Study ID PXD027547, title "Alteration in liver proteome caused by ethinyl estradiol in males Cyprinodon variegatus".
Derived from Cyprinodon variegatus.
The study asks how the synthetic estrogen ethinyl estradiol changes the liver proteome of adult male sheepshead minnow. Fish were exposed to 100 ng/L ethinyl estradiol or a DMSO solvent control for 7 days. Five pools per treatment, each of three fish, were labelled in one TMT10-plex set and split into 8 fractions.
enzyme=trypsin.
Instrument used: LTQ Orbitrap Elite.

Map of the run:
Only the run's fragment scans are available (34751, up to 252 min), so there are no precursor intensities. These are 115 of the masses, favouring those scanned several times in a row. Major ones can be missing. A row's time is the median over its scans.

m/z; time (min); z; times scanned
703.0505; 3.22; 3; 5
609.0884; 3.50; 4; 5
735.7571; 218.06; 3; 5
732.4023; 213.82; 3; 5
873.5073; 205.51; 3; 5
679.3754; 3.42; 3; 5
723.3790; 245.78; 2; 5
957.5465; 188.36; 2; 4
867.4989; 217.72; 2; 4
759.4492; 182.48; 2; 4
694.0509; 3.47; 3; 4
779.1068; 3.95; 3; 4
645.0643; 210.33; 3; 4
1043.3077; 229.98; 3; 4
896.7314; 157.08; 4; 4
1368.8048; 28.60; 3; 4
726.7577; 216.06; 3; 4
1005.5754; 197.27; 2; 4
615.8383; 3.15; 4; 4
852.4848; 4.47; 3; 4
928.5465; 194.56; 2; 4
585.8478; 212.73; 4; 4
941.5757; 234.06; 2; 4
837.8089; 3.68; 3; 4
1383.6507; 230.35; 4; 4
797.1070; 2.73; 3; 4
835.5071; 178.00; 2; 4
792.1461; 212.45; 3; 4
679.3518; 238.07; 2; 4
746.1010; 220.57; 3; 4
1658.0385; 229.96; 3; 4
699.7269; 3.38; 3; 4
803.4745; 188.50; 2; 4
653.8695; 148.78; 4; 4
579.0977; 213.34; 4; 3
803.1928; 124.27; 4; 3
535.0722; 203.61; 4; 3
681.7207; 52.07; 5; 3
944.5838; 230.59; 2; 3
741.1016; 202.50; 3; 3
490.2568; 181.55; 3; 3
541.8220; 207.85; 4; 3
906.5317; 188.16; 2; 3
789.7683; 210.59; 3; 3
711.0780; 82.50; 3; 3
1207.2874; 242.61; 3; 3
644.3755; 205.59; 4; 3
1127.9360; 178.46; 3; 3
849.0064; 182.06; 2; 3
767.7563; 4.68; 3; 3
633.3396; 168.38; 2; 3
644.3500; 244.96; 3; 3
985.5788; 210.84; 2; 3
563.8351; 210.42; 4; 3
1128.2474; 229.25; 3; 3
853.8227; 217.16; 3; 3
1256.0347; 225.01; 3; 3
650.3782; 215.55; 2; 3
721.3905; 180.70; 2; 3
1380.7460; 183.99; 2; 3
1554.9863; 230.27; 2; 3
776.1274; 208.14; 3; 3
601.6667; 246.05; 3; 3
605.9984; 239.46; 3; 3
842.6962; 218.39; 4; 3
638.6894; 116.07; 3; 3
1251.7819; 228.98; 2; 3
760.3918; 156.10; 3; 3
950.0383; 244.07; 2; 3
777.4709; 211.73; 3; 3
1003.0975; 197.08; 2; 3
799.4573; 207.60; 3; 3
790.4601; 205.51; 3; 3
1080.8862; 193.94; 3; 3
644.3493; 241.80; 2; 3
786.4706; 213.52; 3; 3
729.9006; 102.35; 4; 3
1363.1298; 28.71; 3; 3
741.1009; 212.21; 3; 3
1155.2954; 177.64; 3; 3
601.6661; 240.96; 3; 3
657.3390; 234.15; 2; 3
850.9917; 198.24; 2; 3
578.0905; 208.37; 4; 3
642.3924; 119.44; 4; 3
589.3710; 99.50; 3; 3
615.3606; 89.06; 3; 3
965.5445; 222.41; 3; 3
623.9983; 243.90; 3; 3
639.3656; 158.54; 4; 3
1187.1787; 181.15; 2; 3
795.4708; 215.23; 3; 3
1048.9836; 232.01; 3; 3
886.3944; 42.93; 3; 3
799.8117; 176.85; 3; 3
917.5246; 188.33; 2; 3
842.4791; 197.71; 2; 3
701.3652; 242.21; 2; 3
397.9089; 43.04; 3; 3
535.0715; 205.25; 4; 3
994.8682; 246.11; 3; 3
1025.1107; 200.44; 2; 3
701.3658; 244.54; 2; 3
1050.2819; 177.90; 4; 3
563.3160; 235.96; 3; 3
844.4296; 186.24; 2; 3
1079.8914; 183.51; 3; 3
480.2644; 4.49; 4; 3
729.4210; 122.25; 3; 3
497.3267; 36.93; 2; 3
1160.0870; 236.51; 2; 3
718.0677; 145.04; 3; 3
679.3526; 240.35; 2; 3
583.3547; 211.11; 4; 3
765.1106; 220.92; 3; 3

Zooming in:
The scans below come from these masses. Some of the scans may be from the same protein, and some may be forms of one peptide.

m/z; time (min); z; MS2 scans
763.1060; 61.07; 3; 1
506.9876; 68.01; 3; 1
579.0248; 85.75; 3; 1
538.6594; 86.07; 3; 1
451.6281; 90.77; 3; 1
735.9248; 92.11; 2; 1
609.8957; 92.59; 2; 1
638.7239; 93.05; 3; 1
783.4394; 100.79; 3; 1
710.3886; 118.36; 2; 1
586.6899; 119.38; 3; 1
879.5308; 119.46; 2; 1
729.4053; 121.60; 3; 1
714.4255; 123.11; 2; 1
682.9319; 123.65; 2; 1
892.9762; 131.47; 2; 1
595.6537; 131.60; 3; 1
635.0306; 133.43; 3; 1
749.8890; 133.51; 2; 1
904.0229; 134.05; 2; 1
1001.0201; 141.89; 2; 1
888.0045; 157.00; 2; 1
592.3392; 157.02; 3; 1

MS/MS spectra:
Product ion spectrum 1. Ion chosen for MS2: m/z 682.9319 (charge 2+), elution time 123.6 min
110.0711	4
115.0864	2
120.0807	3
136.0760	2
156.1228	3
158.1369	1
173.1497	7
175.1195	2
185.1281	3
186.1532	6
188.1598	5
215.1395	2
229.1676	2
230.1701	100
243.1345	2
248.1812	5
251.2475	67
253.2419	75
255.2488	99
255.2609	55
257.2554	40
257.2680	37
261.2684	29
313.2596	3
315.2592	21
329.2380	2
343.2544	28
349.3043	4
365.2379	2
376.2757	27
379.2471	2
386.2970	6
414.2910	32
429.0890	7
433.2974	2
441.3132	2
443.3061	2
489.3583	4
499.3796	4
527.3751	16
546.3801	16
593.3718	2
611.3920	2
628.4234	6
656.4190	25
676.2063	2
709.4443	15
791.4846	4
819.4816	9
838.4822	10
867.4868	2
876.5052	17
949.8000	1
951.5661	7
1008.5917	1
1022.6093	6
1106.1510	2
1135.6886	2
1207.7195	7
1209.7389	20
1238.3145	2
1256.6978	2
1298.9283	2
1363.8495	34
Peptide: [+229.1629]-LALEYGIK[+229.1629]
Confidence: 99%
Close rivals: -
Assigned peaks:
| m/z | ion |
|---|---|
| 136.0760 | imm. Y |
| 230.1701 | cleaved tag |
| 315.2592 | a(1) |
| 343.2544 | b(1) |
| 376.2757 | y(1) |
| 386.2970 | a(2) |
| 414.2910 | b(2) |
| 489.3583 | y(2) |
| 499.3796 | a(3) |
| 527.3751 | b(3) |
| 546.3801 | y(3) |
| 628.4234 | a(4) |
| 656.4190 | b(4) |
| 709.4443 | y(4) |
| 791.4846 | a(5) |
| 819.4816 | b(5) |
| 838.4822 | y(5) |
| 876.5052 | b(6) |
| 951.5661 | y(6) |
| 1022.6093 | y(7) |

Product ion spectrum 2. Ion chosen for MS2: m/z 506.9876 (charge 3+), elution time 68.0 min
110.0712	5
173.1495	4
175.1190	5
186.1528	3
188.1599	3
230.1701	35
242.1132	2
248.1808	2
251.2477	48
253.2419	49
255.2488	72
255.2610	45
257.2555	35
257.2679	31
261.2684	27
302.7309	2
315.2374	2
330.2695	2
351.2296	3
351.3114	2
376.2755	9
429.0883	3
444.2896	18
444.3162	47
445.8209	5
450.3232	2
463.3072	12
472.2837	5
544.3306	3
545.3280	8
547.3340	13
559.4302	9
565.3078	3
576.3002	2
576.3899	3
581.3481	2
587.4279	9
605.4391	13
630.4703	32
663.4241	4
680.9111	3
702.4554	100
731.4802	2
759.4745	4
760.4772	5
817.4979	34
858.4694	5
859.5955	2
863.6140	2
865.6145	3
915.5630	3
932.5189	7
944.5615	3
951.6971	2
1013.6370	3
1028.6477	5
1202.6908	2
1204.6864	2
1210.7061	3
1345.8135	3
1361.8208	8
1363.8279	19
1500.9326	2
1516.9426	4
Peptide: [+229.1629]-K[+229.1629]DGPSLSK[+229.1629]
Confidence: 99%
Close rivals: -
Assigned peaks:
| m/z | ion |
|---|---|
| 230.1701 | cleaved tag |
| 242.1132 | internal-GPS |
| 376.2755 | y(1) |
| 463.3072 | y(2) |
| 472.2837 | b(5)++ |
| 559.4302 | a(1) |
| 576.3899 | y(3) |
| 587.4279 | b(1) |
| 663.4241 | y(4) |
| 702.4554 | b(2) |
| 731.4802 | a(3) |
| 759.4745 | b(3) |
| 760.4772 | y(5) |
| 817.4979 | y(6) |
| 932.5189 | y(7) |

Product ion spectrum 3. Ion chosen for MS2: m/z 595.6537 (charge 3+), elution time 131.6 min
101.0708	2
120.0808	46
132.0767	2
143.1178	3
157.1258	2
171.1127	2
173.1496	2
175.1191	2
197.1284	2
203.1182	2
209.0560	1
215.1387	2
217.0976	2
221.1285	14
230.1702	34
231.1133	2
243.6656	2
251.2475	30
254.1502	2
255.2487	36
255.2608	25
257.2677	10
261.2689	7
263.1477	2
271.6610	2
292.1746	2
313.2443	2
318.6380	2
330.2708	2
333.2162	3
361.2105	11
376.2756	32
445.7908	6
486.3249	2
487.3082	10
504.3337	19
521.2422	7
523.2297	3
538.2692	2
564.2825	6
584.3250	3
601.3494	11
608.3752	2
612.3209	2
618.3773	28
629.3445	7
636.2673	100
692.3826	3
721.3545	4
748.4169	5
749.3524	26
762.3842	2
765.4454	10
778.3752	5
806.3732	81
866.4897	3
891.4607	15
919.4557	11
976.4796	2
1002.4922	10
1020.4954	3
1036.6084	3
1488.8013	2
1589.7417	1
Peptide: [+229.1629]-MC[+57.0215]DLGLTFNQK[+229.1629]
Confidence: 99%
Close rivals: -
Assigned peaks:
| m/z | ion |
|---|---|
| 101.0708 | imm. Q |
| 120.0808 | imm. F |
| 143.1178 | internal-LG-CO |
| 171.1127 | internal-LG |
| 197.1284 | internal-LT-H2O |
| 215.1387 | internal-LT |
| 230.1702 | cleaved tag |
| 333.2162 | a(1) |
| 361.2105 | b(1) |
| 376.2756 | y(1) |
| 486.3249 | y(2)-H2O |
| 487.3082 | y(2)-NH3 |
| 504.3337 | y(2) |
| 521.2422 | b(2) |
| 601.3494 | y(3)-NH3 |
| 618.3773 | y(3) |
| 636.2673 | b(3) |
| 721.3545 | a(4) |
| 748.4169 | y(4)-NH3 |
| 749.3524 | b(4) |
| 765.4454 | y(4) |
| 778.3752 | a(5) |
| 806.3732 | b(5) |
| 866.4897 | y(5) |
| 891.4607 | a(6) |
| 919.4557 | b(6) |
| 1002.4922 | b(7)-H2O |

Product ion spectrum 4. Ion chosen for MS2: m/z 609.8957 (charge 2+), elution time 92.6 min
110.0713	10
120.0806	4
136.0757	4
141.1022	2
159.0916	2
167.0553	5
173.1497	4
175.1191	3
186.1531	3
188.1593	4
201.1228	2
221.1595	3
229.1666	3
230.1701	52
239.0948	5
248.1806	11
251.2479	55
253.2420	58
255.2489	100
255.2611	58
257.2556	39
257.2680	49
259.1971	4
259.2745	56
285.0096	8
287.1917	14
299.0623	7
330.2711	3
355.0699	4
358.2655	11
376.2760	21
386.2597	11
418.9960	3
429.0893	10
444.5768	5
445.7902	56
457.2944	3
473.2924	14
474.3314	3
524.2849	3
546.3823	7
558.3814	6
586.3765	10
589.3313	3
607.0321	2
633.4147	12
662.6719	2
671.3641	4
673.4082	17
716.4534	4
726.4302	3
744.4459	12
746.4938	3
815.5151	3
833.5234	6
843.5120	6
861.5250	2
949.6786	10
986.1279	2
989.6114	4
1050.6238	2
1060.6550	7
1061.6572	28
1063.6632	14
Peptide: [+229.1629]-GVSLSAVK[+229.1629]
Confidence: 99%
Close rivals: -
Assigned peaks:
| m/z | ion |
|---|---|
| 230.1701 | cleaved tag |
| 259.1971 | a(1) |
| 287.1917 | b(1) |
| 358.2655 | a(2) |
| 376.2760 | y(1) |
| 386.2597 | b(2) |
| 473.2924 | b(3) |
| 546.3823 | y(3) |
| 558.3814 | a(4) |
| 586.3765 | b(4) |
| 633.4147 | y(4) |
| 673.4082 | b(5) |
| 716.4534 | a(6) |
| 726.4302 | b(6)-H2O |
| 744.4459 | b(6) |
| 746.4938 | y(5) |
| 815.5151 | y(6)-H2O |
| 833.5234 | y(6) |
| 843.5120 | b(7) |

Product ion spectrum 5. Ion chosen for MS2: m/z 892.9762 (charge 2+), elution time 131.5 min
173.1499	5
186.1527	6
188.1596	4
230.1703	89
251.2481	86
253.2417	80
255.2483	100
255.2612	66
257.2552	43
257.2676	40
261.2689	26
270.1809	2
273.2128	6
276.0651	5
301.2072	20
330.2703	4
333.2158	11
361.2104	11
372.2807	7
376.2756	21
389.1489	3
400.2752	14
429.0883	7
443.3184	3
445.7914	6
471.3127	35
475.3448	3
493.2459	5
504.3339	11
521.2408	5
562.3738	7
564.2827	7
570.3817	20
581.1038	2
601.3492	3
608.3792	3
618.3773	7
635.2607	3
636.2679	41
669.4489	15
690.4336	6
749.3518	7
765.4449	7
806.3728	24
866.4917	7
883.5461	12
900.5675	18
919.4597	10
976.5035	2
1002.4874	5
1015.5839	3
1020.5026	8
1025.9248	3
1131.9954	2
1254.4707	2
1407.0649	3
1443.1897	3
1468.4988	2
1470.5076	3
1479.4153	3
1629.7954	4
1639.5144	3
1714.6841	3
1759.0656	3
Same neutral mass as scan 3, in a different charge state and at about the same time. Recurring here: scan 3's b(4), b(5), b(6), y(1), y(2), y(3), y(4) and y(5).
Peptide: [+229.1629]-MC[+57.0215]DLGLTFNQK[+229.1629]
Confidence: 99%
Close rivals: -
Assigned peaks:
| m/z | ion |
|---|---|
| 230.1703 | cleaved tag |
| 333.2158 | a(1) |
| 361.2104 | b(1) |
| 376.2756 | y(1) |
| 493.2459 | a(2) |
| 504.3339 | y(2) |
| 521.2408 | b(2) |
| 601.3492 | y(3)-NH3 |
| 618.3773 | y(3) |
| 636.2679 | b(3) |
| 749.3518 | b(4) |
| 765.4449 | y(4) |
| 806.3728 | b(5) |
| 866.4917 | y(5) |
| 919.4597 | b(6) |
| 1002.4874 | b(7)-H2O |
| 1020.5026 | b(7) |

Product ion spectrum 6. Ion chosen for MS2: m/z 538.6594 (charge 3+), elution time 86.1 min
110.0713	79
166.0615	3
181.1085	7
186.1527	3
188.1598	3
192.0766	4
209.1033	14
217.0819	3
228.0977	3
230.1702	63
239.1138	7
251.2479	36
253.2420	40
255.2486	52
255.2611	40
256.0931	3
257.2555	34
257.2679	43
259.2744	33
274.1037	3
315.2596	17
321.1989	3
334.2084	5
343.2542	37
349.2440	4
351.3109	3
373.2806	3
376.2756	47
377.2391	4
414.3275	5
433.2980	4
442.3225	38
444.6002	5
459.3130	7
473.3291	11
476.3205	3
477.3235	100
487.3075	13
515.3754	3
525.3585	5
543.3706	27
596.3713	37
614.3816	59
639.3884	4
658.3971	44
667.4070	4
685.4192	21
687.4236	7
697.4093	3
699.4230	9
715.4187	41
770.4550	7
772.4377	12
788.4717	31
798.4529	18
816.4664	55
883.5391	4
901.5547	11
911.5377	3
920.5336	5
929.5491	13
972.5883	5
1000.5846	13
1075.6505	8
Peptide: [+229.1629]-LVTN[+0.9840]GTLAHTK[+229.1629]
Confidence: 99%
Close rivals: -
Assigned peaks:
| m/z | ion |
|---|---|
| 110.0713 | imm. H |
| 181.1085 | internal-AH-CO |
| 209.1033 | internal-AH |
| 217.0819 | internal-TN[+0.9840] |
| 230.1702 | cleaved tag |
| 239.1138 | internal-HT |
| 256.0931 | internal-TN[+0.9840]G-H2O |
| 274.1037 | internal-TN[+0.9840]G |
| 315.2596 | a(1) |
| 334.2084 | y(4)-H2O++ |
| 343.2542 | b(1) |
| 376.2756 | y(1) |
| 414.3275 | a(2) |
| 442.3225 | b(2) |
| 459.3130 | y(2)-H2O |
| 477.3235 | y(2) |
| 515.3754 | a(3) |
| 525.3585 | b(3)-H2O |
| 543.3706 | b(3) |
| 596.3713 | y(3)-H2O |
| 614.3816 | y(3) |
| 658.3971 | b(4) |
| 667.4070 | y(4)-H2O |
| 685.4192 | y(4) |
| 687.4236 | a(5) |
| 697.4093 | b(5)-H2O |
| 715.4187 | b(5) |
| 788.4717 | a(6) |
| 798.4529 | b(6)-H2O |
| 816.4664 | b(6) |
| 901.5547 | a(7) |
| 911.5377 | b(7)-H2O |
| 929.5491 | b(7) |
| 972.5883 | a(8) |
| 1000.5846 | b(8) |

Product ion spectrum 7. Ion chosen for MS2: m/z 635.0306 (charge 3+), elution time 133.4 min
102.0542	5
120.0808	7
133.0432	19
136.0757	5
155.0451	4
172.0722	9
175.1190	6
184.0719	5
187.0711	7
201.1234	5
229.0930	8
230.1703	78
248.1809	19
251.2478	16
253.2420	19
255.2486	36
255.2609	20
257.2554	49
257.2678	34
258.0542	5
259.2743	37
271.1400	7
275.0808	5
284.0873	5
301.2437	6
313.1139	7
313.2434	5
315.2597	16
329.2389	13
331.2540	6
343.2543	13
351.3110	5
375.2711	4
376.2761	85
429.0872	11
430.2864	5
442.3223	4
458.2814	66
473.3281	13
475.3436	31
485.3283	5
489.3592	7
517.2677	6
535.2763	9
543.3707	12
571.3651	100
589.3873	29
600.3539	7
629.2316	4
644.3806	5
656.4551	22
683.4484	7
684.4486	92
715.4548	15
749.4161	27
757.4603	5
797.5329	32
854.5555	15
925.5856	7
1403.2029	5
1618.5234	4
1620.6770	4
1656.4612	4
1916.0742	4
Peptide: [+229.1629]-VELLLGNGEC[+57.0215]NVK[+229.1629]
Confidence: 99%
Close rivals: -
Assigned peaks:
| m/z | ion |
|---|---|
| 102.0542 | imm. E |
| 133.0432 | imm. C(cam) |
| 172.0722 | internal-GN |
| 187.0711 | internal-GE |
| 229.0930 | internal-GNG |
| 230.1703 | cleaved tag |
| 275.0808 | internal-C[+57.0215]N |
| 301.2437 | a(1) |
| 329.2389 | b(1) |
| 376.2761 | y(1) |
| 430.2864 | a(2) |
| 458.2814 | b(2) |
| 475.3436 | y(2) |
| 543.3707 | a(3) |
| 571.3651 | b(3) |
| 589.3873 | y(3) |
| 656.4551 | a(4) |
| 684.4486 | b(4) |
| 749.4161 | y(4) |
| 797.5329 | b(5) |
| 854.5555 | b(6) |

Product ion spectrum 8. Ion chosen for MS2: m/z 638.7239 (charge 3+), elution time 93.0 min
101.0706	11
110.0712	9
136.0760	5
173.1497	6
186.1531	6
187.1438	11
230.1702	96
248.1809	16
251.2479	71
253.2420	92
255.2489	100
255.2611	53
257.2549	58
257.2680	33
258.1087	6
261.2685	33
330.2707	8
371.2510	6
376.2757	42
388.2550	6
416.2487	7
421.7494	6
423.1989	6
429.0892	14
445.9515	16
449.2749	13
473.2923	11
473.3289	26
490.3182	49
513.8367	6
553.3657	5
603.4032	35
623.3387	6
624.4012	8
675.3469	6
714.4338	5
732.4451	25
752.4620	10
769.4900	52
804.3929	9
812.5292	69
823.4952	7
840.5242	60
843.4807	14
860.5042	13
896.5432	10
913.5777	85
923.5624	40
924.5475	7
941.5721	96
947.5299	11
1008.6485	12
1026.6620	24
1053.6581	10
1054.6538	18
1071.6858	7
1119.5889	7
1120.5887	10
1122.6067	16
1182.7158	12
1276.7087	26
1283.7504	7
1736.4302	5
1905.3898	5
Peptide: [+229.1629]-RLAAAGATIQELNK[+229.1629]
Confidence: 99%
Close rivals: -
Assigned peaks:
| m/z | ion |
|---|---|
| 101.0706 | imm. Q |
| 230.1702 | cleaved tag |
| 376.2757 | y(1) |
| 421.7494 | y(5)-H2O++ |
| 473.2923 | y(2)-NH3 |
| 490.3182 | y(2) |
| 553.3657 | b(3)-NH3 |
| 603.4032 | y(3) |
| 624.4012 | b(4)-NH3 |
| 714.4338 | y(4)-H2O |
| 732.4451 | y(4) |
| 752.4620 | b(6)-NH3 |
| 769.4900 | b(6) |
| 812.5292 | a(7) |
| 823.4952 | b(7)-NH3 |
| 840.5242 | b(7) |
| 843.4807 | y(5)-NH3 |
| 860.5042 | y(5) |
| 913.5777 | a(8) |
| 923.5624 | b(8)-H2O |
| 924.5475 | b(8)-NH3 |
| 941.5721 | b(8) |
| 1026.6620 | a(9) |
| 1054.6538 | b(9) |
| 1182.7158 | b(10) |

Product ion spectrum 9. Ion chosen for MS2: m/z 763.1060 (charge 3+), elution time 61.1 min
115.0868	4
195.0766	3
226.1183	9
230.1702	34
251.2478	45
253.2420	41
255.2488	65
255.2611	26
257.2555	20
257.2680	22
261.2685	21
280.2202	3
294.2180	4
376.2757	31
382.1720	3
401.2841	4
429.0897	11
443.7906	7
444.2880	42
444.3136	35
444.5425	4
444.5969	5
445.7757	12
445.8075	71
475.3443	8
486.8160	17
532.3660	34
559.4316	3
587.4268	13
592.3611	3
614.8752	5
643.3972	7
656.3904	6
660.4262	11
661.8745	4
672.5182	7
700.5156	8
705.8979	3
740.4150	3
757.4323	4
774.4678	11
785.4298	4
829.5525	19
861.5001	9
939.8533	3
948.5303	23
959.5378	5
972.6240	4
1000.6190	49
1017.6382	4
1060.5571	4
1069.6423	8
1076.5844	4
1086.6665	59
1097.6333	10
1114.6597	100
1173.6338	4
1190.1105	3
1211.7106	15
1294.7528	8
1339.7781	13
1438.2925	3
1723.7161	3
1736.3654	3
Peptide: [+229.1629]-K[+229.1629]LEGNNPQSSNQGVK[+229.1629]
Confidence: 99%
Close rivals: -
Assigned peaks:
| m/z | ion |
|---|---|
| 230.1702 | cleaved tag |
| 294.2180 | b(1)++ |
| 376.2757 | y(1) |
| 443.7906 | b(4)++ |
| 475.3443 | y(2) |
| 532.3660 | y(3) |
| 559.4316 | a(1) |
| 587.4268 | b(1) |
| 643.3972 | y(4)-NH3 |
| 660.4262 | y(4) |
| 661.8745 | b(8)-NH3++ |
| 672.5182 | a(2) |
| 700.5156 | b(2) |
| 757.4323 | b(10)++ |
| 774.4678 | y(5) |
| 829.5525 | b(3) |
| 861.5001 | y(6) |
| 948.5303 | y(7) |
| 972.6240 | a(5) |
| 1000.6190 | b(5) |
| 1076.5844 | y(8) |
| 1086.6665 | a(6) |
| 1097.6333 | b(6)-NH3 |
| 1114.6597 | b(6) |
| 1173.6338 | y(9) |
| 1211.7106 | b(7) |
| 1339.7781 | b(8) |

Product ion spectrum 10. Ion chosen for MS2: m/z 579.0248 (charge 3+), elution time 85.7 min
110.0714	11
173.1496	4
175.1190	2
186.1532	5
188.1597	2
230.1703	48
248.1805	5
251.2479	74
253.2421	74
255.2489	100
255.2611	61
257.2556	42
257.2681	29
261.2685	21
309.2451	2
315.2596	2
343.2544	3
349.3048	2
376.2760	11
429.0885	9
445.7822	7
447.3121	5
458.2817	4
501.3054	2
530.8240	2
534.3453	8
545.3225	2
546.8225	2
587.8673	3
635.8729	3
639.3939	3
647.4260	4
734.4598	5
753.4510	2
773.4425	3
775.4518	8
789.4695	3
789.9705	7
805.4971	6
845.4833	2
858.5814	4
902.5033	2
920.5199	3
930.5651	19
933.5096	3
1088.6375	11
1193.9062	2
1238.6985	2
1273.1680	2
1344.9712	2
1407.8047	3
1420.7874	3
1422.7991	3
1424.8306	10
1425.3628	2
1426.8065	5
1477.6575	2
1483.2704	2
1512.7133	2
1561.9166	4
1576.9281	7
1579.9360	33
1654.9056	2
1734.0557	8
Peptide: [+229.1629]-LDK[+229.1629]DASLSAK[+229.1629]
Confidence: 90%
Close rivals: -
Assigned peaks:
| m/z | ion |
|---|---|
| 230.1703 | cleaved tag |
| 315.2596 | a(1) |
| 343.2544 | b(1) |
| 376.2760 | y(1) |
| 447.3121 | y(2) |
| 458.2817 | b(2) |
| 501.3054 | b(5)++ |
| 534.3453 | y(3) |
| 635.8729 | b(8)-H2O++ |
| 639.3939 | y(8)++ |
| 647.4260 | y(4) |
| 734.4598 | y(5) |
| 805.4971 | y(6) |
| 920.5199 | y(7) |
| 930.5651 | b(4) |
| 1088.6375 | b(6) |

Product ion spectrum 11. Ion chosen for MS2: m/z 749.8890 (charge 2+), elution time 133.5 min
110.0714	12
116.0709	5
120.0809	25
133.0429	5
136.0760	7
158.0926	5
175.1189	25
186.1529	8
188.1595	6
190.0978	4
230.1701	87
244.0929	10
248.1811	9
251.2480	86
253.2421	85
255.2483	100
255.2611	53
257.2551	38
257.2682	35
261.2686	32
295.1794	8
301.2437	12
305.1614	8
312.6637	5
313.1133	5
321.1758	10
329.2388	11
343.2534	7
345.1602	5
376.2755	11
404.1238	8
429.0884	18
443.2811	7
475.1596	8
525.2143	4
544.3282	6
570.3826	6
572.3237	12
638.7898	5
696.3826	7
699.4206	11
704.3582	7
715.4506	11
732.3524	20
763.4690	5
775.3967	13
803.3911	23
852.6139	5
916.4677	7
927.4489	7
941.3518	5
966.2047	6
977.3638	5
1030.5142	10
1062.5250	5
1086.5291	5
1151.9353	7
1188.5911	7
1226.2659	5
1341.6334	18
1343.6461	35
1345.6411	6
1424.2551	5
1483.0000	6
Peptide: [+229.1629]-VNEC[+57.0215]ALNFFR
Confidence: 99%
Close rivals: -
Assigned peaks:
| m/z | ion |
|---|---|
| 120.0809 | imm. F |
| 133.0429 | imm. C(cam) |
| 158.0926 | y(1)-NH3 |
| 175.1189 | y(1) |
| 230.1701 | cleaved tag |
| 301.2437 | a(1) |
| 305.1614 | y(2)-NH3 |
| 329.2388 | b(1) |
| 443.2811 | b(2) |
| 544.3282 | a(3) |
| 572.3237 | b(3) |
| 696.3826 | y(5) |
| 704.3582 | a(4) |
| 732.3524 | b(4) |
| 775.3967 | a(5) |
| 803.3911 | b(5) |
| 916.4677 | b(6) |
| 927.4489 | y(7) |
| 1030.5142 | b(7) |

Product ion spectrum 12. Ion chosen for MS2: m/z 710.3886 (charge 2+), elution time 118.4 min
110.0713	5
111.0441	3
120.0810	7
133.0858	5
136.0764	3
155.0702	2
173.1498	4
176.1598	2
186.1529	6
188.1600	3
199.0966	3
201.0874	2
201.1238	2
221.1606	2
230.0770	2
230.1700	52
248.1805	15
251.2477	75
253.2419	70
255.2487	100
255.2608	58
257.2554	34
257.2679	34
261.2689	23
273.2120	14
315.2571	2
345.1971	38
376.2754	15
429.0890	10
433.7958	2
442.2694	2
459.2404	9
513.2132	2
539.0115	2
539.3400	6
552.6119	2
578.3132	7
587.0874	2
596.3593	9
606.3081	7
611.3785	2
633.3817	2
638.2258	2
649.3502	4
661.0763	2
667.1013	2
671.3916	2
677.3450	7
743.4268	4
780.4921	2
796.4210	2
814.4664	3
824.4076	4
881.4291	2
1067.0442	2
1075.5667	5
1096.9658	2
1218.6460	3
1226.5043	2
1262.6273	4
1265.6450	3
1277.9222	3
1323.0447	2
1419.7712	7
Peptide: [+229.1629]-N[+0.9840]NFAFGYK[+229.1629]
Confidence: 99%
Close rivals: -
Assigned peaks:
| m/z | ion |
|---|---|
| 120.0810 | imm. F |
| 136.0764 | imm. Y |
| 230.1700 | cleaved tag |
| 345.1971 | b(1) |
| 376.2754 | y(1) |
| 459.2404 | b(2) |
| 539.3400 | y(2) |
| 578.3132 | a(3) |
| 596.3593 | y(3) |
| 606.3081 | b(3) |
| 649.3502 | a(4) |
| 677.3450 | b(4) |
| 743.4268 | y(4) |
| 796.4210 | a(5) |
| 814.4664 | y(5) |
| 824.4076 | b(5) |
| 881.4291 | b(6) |
| 1075.5667 | y(7) |
| 1419.7712 | prec |

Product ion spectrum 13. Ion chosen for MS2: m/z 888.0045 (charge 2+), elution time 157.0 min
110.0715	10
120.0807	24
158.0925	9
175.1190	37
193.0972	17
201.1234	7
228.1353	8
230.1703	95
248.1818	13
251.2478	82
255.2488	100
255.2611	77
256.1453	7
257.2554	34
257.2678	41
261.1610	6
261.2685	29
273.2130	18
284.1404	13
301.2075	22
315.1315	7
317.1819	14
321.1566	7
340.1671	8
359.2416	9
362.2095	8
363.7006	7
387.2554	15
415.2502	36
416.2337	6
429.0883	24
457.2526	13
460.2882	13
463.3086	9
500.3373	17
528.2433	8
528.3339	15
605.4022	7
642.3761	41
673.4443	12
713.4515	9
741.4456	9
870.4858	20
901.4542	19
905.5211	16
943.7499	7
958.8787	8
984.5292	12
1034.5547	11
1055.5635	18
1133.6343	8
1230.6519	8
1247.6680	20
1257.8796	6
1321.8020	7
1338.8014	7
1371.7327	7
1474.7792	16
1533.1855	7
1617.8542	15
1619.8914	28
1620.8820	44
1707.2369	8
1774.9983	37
Peptide: [+229.1629]-ANINVENAFLTLAR
Confidence: 99%
Close rivals: -
Assigned peaks:
| m/z | ion |
|---|---|
| 120.0807 | imm. F |
| 158.0925 | y(1)-NH3 |
| 175.1190 | y(1) |
| 230.1703 | cleaved tag |
| 273.2130 | a(1) |
| 301.2075 | b(1) |
| 315.1315 | internal-ENA |
| 359.2416 | y(3) |
| 362.2095 | internal-FLT |
| 387.2554 | a(2) |
| 415.2502 | b(2) |
| 460.2882 | y(4) |
| 500.3373 | a(3) |
| 528.3339 | b(3) |
| 642.3761 | b(4) |
| 713.4515 | a(5) |
| 741.4456 | b(5) |
| 870.4858 | b(6) |
| 905.5211 | y(8) |
| 984.5292 | b(7) |
| 1034.5547 | y(9) |
| 1055.5635 | b(8) |
| 1133.6343 | y(10) |
| 1230.6519 | y(11)-NH3 |
| 1247.6680 | y(11) |
| 1774.9983 | prec |

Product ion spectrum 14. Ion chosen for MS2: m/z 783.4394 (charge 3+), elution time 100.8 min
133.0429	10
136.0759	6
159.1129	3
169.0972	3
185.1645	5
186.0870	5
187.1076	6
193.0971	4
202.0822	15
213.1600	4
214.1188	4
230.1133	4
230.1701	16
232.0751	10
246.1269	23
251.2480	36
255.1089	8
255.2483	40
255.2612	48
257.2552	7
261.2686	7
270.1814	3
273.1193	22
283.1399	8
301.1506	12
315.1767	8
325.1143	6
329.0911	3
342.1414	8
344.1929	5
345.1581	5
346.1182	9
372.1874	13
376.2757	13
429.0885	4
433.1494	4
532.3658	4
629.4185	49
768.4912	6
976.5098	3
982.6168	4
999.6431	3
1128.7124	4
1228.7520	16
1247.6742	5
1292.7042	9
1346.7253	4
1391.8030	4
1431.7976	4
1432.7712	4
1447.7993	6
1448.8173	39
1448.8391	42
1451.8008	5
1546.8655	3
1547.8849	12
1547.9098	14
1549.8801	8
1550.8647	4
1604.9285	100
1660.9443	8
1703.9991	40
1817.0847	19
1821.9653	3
Peptide: VSNAC[+57.0215]LVGVGYTQTLRPGVK[+229.1629]
Confidence: 99%
Close rivals: -
Assigned peaks:
| m/z | ion |
|---|---|
| 133.0429 | imm. C(cam) |
| 136.0759 | imm. Y |
| 159.1129 | a(2) |
| 169.0972 | b(2)-H2O |
| 185.1645 | internal-LV-CO |
| 186.0870 | internal-NA |
| 187.1076 | b(2) |
| 202.0822 | internal-SN |
| 213.1600 | internal-LV |
| 214.1188 | internal-GVG |
| 230.1133 | internal-TQ |
| 230.1701 | cleaved tag |
| 232.0751 | internal-AC[+57.0215] |
| 255.1089 | internal-SNA-H2O |
| 270.1814 | internal-LVG |
| 273.1193 | internal-SNA |
| 283.1399 | b(3)-H2O |
| 301.1506 | b(3) |
| 344.1929 | a(4) |
| 345.1581 | internal-AC[+57.0215]L |
| 346.1182 | internal-NAC[+57.0215] |
| 372.1874 | b(4) |
| 376.2757 | y(1) |
| 433.1494 | internal-SNAC[+57.0215] |
| 532.3658 | y(3) |
| 629.4185 | y(4) |
| 768.4912 | y(5)-NH3 |
| 982.6168 | y(7)-NH3 |
| 999.6431 | y(7) |
| 1228.7520 | y(9) |
| 1448.8391 | y(11) |
| 1547.9098 | y(12) |
| 1604.9285 | y(13) |
| 1703.9991 | y(14) |
| 1817.0847 | y(15) |

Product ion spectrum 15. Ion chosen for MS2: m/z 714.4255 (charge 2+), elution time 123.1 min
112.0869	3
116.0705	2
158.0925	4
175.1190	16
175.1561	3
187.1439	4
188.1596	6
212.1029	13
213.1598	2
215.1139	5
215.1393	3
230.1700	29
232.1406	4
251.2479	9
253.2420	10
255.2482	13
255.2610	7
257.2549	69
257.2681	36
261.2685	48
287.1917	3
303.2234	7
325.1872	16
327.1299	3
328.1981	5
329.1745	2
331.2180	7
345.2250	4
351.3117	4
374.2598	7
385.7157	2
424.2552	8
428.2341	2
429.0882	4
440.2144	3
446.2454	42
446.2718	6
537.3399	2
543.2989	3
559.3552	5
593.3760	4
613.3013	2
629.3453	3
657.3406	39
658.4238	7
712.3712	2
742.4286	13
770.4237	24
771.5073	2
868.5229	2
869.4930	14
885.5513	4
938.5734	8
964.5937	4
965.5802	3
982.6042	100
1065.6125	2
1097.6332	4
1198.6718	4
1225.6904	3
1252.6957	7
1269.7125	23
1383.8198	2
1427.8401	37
Peptide: [+229.1629]-TDPNIVLTLGR
Confidence: 99%
Close rivals: -
Assigned peaks:
| m/z | ion |
|---|---|
| 112.0869 | imm. R-NH3 |
| 158.0925 | y(1)-NH3 |
| 175.1190 | y(1) |
| 187.1439 | internal-LT-CO |
| 212.1029 | internal-PN |
| 213.1598 | internal-IV |
| 215.1139 | y(2)-NH3 |
| 215.1393 | internal-LT |
| 230.1700 | cleaved tag |
| 232.1406 | y(2) |
| 303.2234 | a(1) |
| 325.1872 | internal-PNI |
| 327.1299 | internal-DPN |
| 328.1981 | y(3)-NH3 |
| 331.2180 | b(1) |
| 345.2250 | y(3) |
| 424.2552 | internal-PNIV |
| 428.2341 | b(2)-H2O |
| 440.2144 | internal-DPNI |
| 446.2454 | b(2) |
| 446.2718 | y(4) |
| 537.3399 | internal-PNIVL |
| 543.2989 | b(3) |
| 559.3552 | y(5) |
| 629.3453 | a(4) |
| 657.3406 | b(4) |
| 658.4238 | y(6) |
| 742.4286 | a(5) |
| 770.4237 | b(5) |
| 771.5073 | y(7) |
| 868.5229 | y(8)-NH3 |
| 869.4930 | b(6) |
| 885.5513 | y(8) |
| 964.5937 | y(9)-H2O |
| 965.5802 | y(9)-NH3 |
| 982.6042 | y(9) |
| 1065.6125 | b(8)-H2O |
| 1097.6332 | y(10) |
| 1427.8401 | prec |

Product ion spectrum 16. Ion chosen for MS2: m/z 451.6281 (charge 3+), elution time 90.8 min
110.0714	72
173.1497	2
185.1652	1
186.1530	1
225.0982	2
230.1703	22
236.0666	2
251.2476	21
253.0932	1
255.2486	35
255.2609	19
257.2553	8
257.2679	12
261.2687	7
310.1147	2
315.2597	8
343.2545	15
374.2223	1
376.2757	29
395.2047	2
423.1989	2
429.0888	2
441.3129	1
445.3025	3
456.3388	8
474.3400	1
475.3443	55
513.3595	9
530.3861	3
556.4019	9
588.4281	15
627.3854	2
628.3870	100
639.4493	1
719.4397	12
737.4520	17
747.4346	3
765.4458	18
Peptide: [+229.1629]-ILGDHIVK[+229.1629]
Confidence: 99%
Close rivals: -
Assigned peaks:
| m/z | ion |
|---|---|
| 110.0714 | imm. H |
| 225.0982 | internal-DH-CO |
| 230.1703 | cleaved tag |
| 253.0932 | internal-DH |
| 310.1147 | internal-GDH |
| 315.2597 | a(1) |
| 343.2545 | b(1) |
| 374.2223 | b(5)-H2O++ |
| 376.2757 | y(1) |
| 423.1989 | internal-LGDH |
| 456.3388 | b(2) |
| 475.3443 | y(2) |
| 513.3595 | b(3) |
| 588.4281 | y(3) |
| 628.3870 | b(4) |
| 737.4520 | a(5) |
| 747.4346 | b(5)-H2O |
| 765.4458 | b(5) |

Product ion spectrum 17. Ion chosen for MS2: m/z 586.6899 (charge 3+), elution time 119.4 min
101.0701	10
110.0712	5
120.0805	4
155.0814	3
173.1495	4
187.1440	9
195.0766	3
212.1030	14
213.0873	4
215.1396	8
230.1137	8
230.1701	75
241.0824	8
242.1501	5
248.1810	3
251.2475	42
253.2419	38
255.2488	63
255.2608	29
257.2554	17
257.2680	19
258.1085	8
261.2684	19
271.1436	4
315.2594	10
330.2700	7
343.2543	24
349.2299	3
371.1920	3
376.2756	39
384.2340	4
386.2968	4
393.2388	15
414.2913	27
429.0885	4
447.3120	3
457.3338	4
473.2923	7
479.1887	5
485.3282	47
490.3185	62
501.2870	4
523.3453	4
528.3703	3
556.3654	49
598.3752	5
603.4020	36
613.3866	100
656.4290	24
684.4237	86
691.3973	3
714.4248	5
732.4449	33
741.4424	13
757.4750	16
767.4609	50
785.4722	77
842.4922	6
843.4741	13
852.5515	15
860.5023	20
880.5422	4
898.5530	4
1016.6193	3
Compared with scan 8, this peptide measures about 156.10 Da lighter. Recurring here: that scan's y(1), y(2), y(3), y(4) and y(5). Moved by the same mass: that scan's b(6) to 613.3866 (b(5) here), b(7) to 684.4237 (b(6) here), b(8) to 785.4722 (b(7) here), b(9) to 898.5530 (b(8) here).
Peptide: [+229.1629]-LAAAGATIQELNK[+229.1629]
Confidence: 99%
Close rivals: -
Assigned peaks:
| m/z | ion |
|---|---|
| 101.0701 | imm. Q |
| 187.1440 | internal-TI-CO |
| 212.1030 | internal-GAT-H2O |
| 215.1396 | internal-TI |
| 230.1137 | internal-GAT |
| 230.1701 | cleaved tag |
| 242.1501 | internal-IQ |
| 258.1085 | internal-QE |
| 315.2594 | a(1) |
| 343.2543 | b(1) |
| 371.1920 | internal-IQE |
| 376.2756 | y(1) |
| 386.2968 | a(2) |
| 414.2913 | b(2) |
| 457.3338 | a(3) |
| 473.2923 | y(2)-NH3 |
| 485.3282 | b(3) |
| 490.3185 | y(2) |
| 528.3703 | a(4) |
| 556.3654 | b(4) |
| 603.4020 | y(3) |
| 613.3866 | b(5) |
| 656.4290 | a(6) |
| 684.4237 | b(6) |
| 732.4449 | y(4) |
| 757.4750 | a(7) |
| 767.4609 | b(7)-H2O |
| 785.4722 | b(7) |
| 842.4922 | y(5)-H2O |
| 843.4741 | y(5)-NH3 |
| 860.5023 | y(5) |
| 880.5422 | b(8)-H2O |
| 898.5530 | b(8) |

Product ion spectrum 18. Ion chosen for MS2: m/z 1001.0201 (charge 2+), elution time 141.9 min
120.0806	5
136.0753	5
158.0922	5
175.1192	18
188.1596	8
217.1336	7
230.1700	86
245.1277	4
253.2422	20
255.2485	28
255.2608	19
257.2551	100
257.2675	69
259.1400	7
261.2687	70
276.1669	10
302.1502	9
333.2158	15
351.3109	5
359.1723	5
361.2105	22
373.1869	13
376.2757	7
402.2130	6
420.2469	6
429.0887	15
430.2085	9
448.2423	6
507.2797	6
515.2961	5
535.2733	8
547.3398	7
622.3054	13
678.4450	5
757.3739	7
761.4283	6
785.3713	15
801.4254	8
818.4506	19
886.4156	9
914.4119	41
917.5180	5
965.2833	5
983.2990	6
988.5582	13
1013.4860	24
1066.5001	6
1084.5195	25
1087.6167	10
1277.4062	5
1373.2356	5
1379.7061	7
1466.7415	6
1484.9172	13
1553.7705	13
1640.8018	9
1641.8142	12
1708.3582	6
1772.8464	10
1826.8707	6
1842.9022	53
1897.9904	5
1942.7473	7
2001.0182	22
Peptide: [+229.1629]-MSSSYEVAVGPFGAITR
Confidence: 99%
Close rivals: -
Assigned peaks:
| m/z | ion |
|---|---|
| 120.0806 | imm. F |
| 136.0753 | imm. Y |
| 158.0922 | y(1)-NH3 |
| 175.1192 | y(1) |
| 230.1700 | cleaved tag |
| 259.1400 | y(2)-NH3 |
| 276.1669 | y(2) |
| 302.1502 | internal-GPF |
| 333.2158 | a(1) |
| 359.1723 | internal-GPFG |
| 361.2105 | b(1) |
| 373.1869 | internal-PFGA |
| 420.2469 | a(2) |
| 448.2423 | b(2) |
| 507.2797 | a(3) |
| 535.2733 | b(3) |
| 622.3054 | b(4) |
| 757.3739 | a(5) |
| 761.4283 | y(7) |
| 785.3713 | b(5) |
| 801.4254 | y(8)-NH3 |
| 818.4506 | y(8) |
| 886.4156 | a(6) |
| 914.4119 | b(6) |
| 917.5180 | y(9) |
| 988.5582 | y(10) |
| 1013.4860 | b(7) |
| 1066.5001 | b(8)-H2O |
| 1084.5195 | b(8) |
| 1087.6167 | y(11) |
| 1466.7415 | y(14) |
| 1553.7705 | y(15) |
| 1640.8018 | y(16) |
| 1641.8142 | y(16) 13C |
| 2001.0182 | prec |

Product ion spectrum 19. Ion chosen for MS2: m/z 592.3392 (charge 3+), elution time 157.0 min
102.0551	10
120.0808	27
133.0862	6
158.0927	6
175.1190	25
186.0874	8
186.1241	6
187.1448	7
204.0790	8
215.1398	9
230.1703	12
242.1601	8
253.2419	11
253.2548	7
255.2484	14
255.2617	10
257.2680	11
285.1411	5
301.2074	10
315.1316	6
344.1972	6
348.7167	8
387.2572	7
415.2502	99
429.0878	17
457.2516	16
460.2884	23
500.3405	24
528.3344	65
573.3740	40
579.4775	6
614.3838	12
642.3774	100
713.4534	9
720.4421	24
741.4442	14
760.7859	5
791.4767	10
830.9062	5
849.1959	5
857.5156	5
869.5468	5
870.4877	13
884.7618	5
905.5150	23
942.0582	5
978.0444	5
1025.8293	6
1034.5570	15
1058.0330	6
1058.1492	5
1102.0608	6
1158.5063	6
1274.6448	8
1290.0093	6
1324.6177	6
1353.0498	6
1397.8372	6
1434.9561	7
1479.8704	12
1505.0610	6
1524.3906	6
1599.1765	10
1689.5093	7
Same neutral mass as scan 13, in a different charge state and at about the same time. The peaks in common include that scan's b(3), b(4), b(5), b(6), y(1), y(4), y(8) and y(9).
Peptide: [+229.1629]-ANINVENAFLTLAR
Confidence: 99%
Close rivals: -
Assigned peaks:
| m/z | ion |
|---|---|
| 102.0551 | imm. E |
| 120.0808 | imm. F |
| 158.0927 | y(1)-NH3 |
| 175.1190 | y(1) |
| 186.0874 | internal-NA |
| 187.1448 | internal-LT-CO |
| 215.1398 | internal-LT |
| 230.1703 | cleaved tag |
| 301.2074 | b(1) |
| 315.1316 | internal-ENA |
| 387.2572 | a(2) |
| 415.2502 | b(2) |
| 460.2884 | y(4) |
| 500.3405 | a(3) |
| 528.3344 | b(3) |
| 573.3740 | y(5) |
| 614.3838 | a(4) |
| 642.3774 | b(4) |
| 713.4534 | a(5) |
| 720.4421 | y(6) |
| 741.4442 | b(5) |
| 791.4767 | y(7) |
| 870.4877 | b(6) |
| 905.5150 | y(8) |
| 1034.5570 | y(9) |

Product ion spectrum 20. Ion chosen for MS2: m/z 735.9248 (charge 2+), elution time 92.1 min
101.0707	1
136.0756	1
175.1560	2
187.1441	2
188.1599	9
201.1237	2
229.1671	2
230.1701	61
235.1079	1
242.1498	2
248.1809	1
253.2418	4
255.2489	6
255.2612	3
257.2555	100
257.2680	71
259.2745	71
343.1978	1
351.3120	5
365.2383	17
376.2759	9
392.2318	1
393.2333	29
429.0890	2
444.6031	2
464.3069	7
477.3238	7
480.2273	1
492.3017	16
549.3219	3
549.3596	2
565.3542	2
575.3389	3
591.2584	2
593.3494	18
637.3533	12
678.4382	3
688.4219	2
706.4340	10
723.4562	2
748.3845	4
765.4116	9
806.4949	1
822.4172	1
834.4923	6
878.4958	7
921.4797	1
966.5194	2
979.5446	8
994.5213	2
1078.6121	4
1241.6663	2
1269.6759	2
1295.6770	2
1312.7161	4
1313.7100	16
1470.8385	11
Peptide: [+229.1629]-YVTLQC[+57.0215]TK[+229.1629]
Confidence: 99%
Close rivals: -
Assigned peaks:
| m/z | ion |
|---|---|
| 101.0707 | imm. Q |
| 136.0756 | imm. Y |
| 230.1701 | cleaved tag |
| 343.1978 | internal-TLQ |
| 365.2383 | a(1) |
| 376.2759 | y(1) |
| 393.2333 | b(1) |
| 464.3069 | a(2) |
| 477.3238 | y(2) |
| 492.3017 | b(2) |
| 565.3542 | a(3) |
| 575.3389 | b(3)-H2O |
| 593.3494 | b(3) |
| 637.3533 | y(3) |
| 678.4382 | a(4) |
| 688.4219 | b(4)-H2O |
| 706.4340 | b(4) |
| 748.3845 | y(4)-NH3 |
| 765.4116 | y(4) |
| 806.4949 | a(5) |
| 834.4923 | b(5) |
| 878.4958 | y(5) |
| 979.5446 | y(6) |
| 994.5213 | b(6) |
| 1078.6121 | y(7) |
| 1470.8385 | prec |

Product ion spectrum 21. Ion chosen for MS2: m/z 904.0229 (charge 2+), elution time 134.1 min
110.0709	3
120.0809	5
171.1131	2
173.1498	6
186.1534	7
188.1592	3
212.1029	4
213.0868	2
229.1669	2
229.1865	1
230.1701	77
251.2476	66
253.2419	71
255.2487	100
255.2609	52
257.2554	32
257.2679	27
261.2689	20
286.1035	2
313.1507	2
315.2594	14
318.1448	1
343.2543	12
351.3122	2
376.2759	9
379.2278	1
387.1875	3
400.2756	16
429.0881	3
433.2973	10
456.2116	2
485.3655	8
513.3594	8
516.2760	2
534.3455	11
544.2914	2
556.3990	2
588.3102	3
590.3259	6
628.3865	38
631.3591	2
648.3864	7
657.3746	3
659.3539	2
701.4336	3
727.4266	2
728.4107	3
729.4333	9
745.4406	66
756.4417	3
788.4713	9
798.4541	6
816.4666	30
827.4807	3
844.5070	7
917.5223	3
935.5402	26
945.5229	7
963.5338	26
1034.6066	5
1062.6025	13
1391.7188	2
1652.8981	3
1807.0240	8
Peptide: [+229.1629]-LGLDTSFVPNTGK[+229.1629]
Confidence: 99%
Close rivals: -
Assigned peaks:
| m/z | ion |
|---|---|
| 120.0809 | imm. F |
| 230.1701 | cleaved tag |
| 313.1507 | internal-PNT |
| 315.2594 | a(1) |
| 343.2543 | b(1) |
| 376.2759 | y(1) |
| 387.1875 | internal-GLDT |
| 400.2756 | b(2) |
| 433.2973 | y(2) |
| 485.3655 | a(3) |
| 513.3594 | b(3) |
| 534.3455 | y(3) |
| 590.3259 | y(9)++ |
| 628.3865 | b(4) |
| 631.3591 | y(4)-NH3 |
| 648.3864 | y(4) |
| 727.4266 | y(5)-H2O |
| 728.4107 | y(5)-NH3 |
| 729.4333 | b(5) |
| 745.4406 | y(5) |
| 788.4713 | a(6) |
| 798.4541 | b(6)-H2O |
| 816.4666 | b(6) |
| 827.4807 | y(6)-NH3 |
| 844.5070 | y(6) |
| 935.5402 | a(7) |
| 945.5229 | b(7)-H2O |
| 963.5338 | b(7) |
| 1034.6066 | a(8) |
| 1062.6025 | b(8) |
| 1807.0240 | prec |

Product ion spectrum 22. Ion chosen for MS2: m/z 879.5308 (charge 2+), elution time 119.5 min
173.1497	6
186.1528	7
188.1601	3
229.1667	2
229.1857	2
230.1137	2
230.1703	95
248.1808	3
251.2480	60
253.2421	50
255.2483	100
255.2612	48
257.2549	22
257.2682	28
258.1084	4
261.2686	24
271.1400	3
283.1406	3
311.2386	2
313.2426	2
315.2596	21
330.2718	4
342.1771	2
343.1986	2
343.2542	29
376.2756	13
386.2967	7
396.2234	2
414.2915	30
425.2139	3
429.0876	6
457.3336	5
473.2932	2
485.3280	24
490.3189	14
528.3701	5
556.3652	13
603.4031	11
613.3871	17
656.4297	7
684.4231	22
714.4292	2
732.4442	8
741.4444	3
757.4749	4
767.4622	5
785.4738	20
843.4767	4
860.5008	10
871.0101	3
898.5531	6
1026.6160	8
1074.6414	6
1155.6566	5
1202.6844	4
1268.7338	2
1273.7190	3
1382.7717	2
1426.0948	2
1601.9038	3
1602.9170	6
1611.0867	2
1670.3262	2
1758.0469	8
Same neutral mass as scan 17, in a different charge state and at about the same time. The peaks in common include that scan's b(6), b(7), b(8), y(1), y(2), y(3), y(4) and y(5).
Peptide: [+229.1629]-LAAAGATIQELNK[+229.1629]
Confidence: 99%
Close rivals: -
Assigned peaks:
| m/z | ion |
|---|---|
| 230.1137 | internal-GAT |
| 230.1703 | cleaved tag |
| 271.1400 | internal-AAAG |
| 315.2596 | a(1) |
| 343.1986 | internal-TIQ |
| 343.2542 | b(1) |
| 376.2756 | y(1) |
| 386.2967 | a(2) |
| 414.2915 | b(2) |
| 457.3336 | a(3) |
| 473.2932 | y(2)-NH3 |
| 485.3280 | b(3) |
| 490.3189 | y(2) |
| 528.3701 | a(4) |
| 556.3652 | b(4) |
| 603.4031 | y(3) |
| 613.3871 | b(5) |
| 656.4297 | a(6) |
| 684.4231 | b(6) |
| 714.4292 | y(4)-H2O |
| 732.4442 | y(4) |
| 757.4749 | a(7) |
| 767.4622 | b(7)-H2O |
| 785.4738 | b(7) |
| 843.4767 | y(5)-NH3 |
| 860.5008 | y(5) |
| 871.0101 | prec-NH3++ |
| 898.5531 | b(8) |
| 1026.6160 | b(9) |
| 1074.6414 | y(7) |
| 1155.6566 | b(10) |
| 1202.6844 | y(9) |
| 1268.7338 | b(11) |
| 1273.7190 | y(10) |
| 1382.7717 | b(12) |
| 1758.0469 | prec |

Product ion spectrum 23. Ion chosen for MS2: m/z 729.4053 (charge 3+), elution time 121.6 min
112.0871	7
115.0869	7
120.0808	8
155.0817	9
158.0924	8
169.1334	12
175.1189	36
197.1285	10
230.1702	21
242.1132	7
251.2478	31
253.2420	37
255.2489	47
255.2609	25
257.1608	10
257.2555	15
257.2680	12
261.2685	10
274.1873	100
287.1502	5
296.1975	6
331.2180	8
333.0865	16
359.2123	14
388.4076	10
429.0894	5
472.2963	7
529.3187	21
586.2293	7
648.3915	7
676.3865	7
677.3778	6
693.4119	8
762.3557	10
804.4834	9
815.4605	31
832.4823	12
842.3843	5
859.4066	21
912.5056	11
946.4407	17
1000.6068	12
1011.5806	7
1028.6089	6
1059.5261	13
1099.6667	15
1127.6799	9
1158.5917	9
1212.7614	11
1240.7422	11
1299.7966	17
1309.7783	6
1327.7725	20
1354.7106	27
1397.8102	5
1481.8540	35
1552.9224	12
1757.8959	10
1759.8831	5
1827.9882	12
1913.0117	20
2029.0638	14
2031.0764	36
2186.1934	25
Peptide: [+229.1629]-ELGFRPVVLSPGVC[+57.0215]GDVR
Confidence: 99%
Close rivals: -
Assigned peaks:
| m/z | ion |
|---|---|
| 112.0871 | imm. R-NH3 |
| 120.0808 | imm. F |
| 155.0817 | internal-PG |
| 158.0924 | y(1)-NH3 |
| 169.1334 | internal-PV-CO |
| 175.1189 | y(1) |
| 197.1285 | internal-PV |
| 230.1702 | cleaved tag |
| 242.1132 | internal-SPG |
| 257.1608 | y(2)-NH3 |
| 274.1873 | y(2) |
| 296.1975 | internal-PVV |
| 331.2180 | a(1) |
| 333.0865 | internal-C[+57.0215]GD |
| 359.2123 | b(1) |
| 472.2963 | b(2) |
| 529.3187 | b(3) |
| 586.2293 | internal-PGVC[+57.0215]GD |
| 648.3915 | a(4) |
| 676.3865 | b(4) |
| 762.3557 | y(7) |
| 815.4605 | b(5)-NH3 |
| 832.4823 | b(5) |
| 842.3843 | y(8)-NH3 |
| 859.4066 | y(8) |
| 912.5056 | b(6)-NH3 |
| 946.4407 | y(9) |
| 1000.6068 | a(7) |
| 1011.5806 | b(7)-NH3 |
| 1028.6089 | b(7) |
| 1059.5261 | y(10) |
| 1127.6799 | b(8) |
| 1158.5917 | y(11) |
| 1309.7783 | b(10)-H2O |
| 1354.7106 | y(13) |
| 1481.8540 | b(12) |
| 1827.9882 | y(17) |
| 1913.0117 | b(16) |
| 2186.1934 | prec |

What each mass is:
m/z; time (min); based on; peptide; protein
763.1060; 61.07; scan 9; [+229.1629]-K[+229.1629]LEGNNPQSSNQGVK[+229.1629]; small monomeric GTPase (A0A3Q2C970)
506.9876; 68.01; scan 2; [+229.1629]-K[+229.1629]DGPSLSK[+229.1629]; H15 domain-containing protein (A0A3Q2DNP9)
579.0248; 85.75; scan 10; [+229.1629]-LDK[+229.1629]DASLSAK[+229.1629]; Non-selective voltage-gated ion channel VDAC3 (A0A3Q2EEF7)
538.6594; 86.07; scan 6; [+229.1629]-LVTN[+0.9840]GTLAHTK[+229.1629]; H15 domain-containing protein (A0A3Q2DNP9)
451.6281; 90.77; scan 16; [+229.1629]-ILGDHIVK[+229.1629]; Glycerate kinase (A0A3Q2CIU7)
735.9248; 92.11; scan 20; [+229.1629]-YVTLQC[+57.0215]TK[+229.1629]; Zona pellucida sperm-binding protein 4 (A0A3Q2CVQ4)
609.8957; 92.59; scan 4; [+229.1629]-GVSLSAVK[+229.1629]; H15 domain-containing protein (A0A3Q2DNP9)
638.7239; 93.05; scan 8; [+229.1629]-RLAAAGATIQELNK[+229.1629]; Glycerate kinase (A0A3Q2CIU7)
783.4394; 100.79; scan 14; VSNAC[+57.0215]LVGVGYTQTLRPGVK[+229.1629]; Non-selective voltage-gated ion channel VDAC3 (A0A3Q2EEF7)
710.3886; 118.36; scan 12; [+229.1629]-N[+0.9840]NFAFGYK[+229.1629]; Non-selective voltage-gated ion channel VDAC3 (A0A3Q2EEF7)
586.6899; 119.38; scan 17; [+229.1629]-LAAAGATIQELNK[+229.1629]; Glycerate kinase (A0A3Q2CIU7)
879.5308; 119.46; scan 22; [+229.1629]-LAAAGATIQELNK[+229.1629]; Glycerate kinase (A0A3Q2CIU7)
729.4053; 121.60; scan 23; [+229.1629]-ELGFRPVVLSPGVC[+57.0215]GDVR; Glycerate kinase (A0A3Q2CIU7)
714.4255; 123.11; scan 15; [+229.1629]-TDPNIVLTLGR; Zona pellucida sperm-binding protein 4 (A0A3Q2CVQ4)
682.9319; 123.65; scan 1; [+229.1629]-LALEYGIK[+229.1629]; small monomeric GTPase (A0A3Q2C970)
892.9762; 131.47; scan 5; [+229.1629]-MC[+57.0215]DLGLTFNQK[+229.1629]; Non-selective voltage-gated ion channel VDAC3 (A0A3Q2EEF7)
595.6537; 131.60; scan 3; [+229.1629]-MC[+57.0215]DLGLTFNQK[+229.1629]; Non-selective voltage-gated ion channel VDAC3 (A0A3Q2EEF7)
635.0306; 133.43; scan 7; [+229.1629]-VELLLGNGEC[+57.0215]NVK[+229.1629]; Zona pellucida sperm-binding protein 4 (A0A3Q2CVQ4)
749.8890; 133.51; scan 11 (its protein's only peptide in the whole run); [+229.1629]-VNEC[+57.0215]ALNFFR; NADH dehydrogenase [ubiquinone] 1 alpha subcomplex subunit 8 (A0A3Q2CWZ3) (rests on one peptide)
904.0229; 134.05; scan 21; [+229.1629]-LGLDTSFVPNTGK[+229.1629]; Non-selective voltage-gated ion channel VDAC3 (A0A3Q2EEF7)
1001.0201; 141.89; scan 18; [+229.1629]-MSSSYEVAVGPFGAITR; Zona pellucida sperm-binding protein 4 (A0A3Q2CVQ4)
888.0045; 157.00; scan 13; [+229.1629]-ANINVENAFLTLAR; small monomeric GTPase (A0A3Q2C970)
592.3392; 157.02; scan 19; [+229.1629]-ANINVENAFLTLAR; small monomeric GTPase (A0A3Q2C970)

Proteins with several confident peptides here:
- Scans 1, 9, 13 and 19: 3 peptides of small monomeric GTPase (A0A3Q2C970). These scans cover residues 139-146, 154-167 and 176-190 of its 206 residues.
- Scans 2, 4 and 6: 3 peptides of H15 domain-containing protein (A0A3Q2DNP9). These scans cover residues 28-35, 49-56 and 80-90 of its 113 residues.
- Scans 3, 5, 10, 12, 14 and 21: 5 peptides of Non-selective voltage-gated ion channel VDAC3 (A0A3Q2EEF7). These scans cover residues 103-113, 136-148, 206-213 and 266-295 of its 322 residues.
- Scans 7, 15, 18 and 20: 4 peptides of Zona pellucida sperm-binding protein 4 (A0A3Q2CVQ4). These scans cover residues 177-184, 251-267, 308-320 and 358-368 of its 505 residues.
- Scans 8, 16, 17, 22 and 23: 4 peptides of Glycerate kinase (A0A3Q2CIU7). These scans cover residues 93-100, 194-207 and 322-339 of its 524 residues.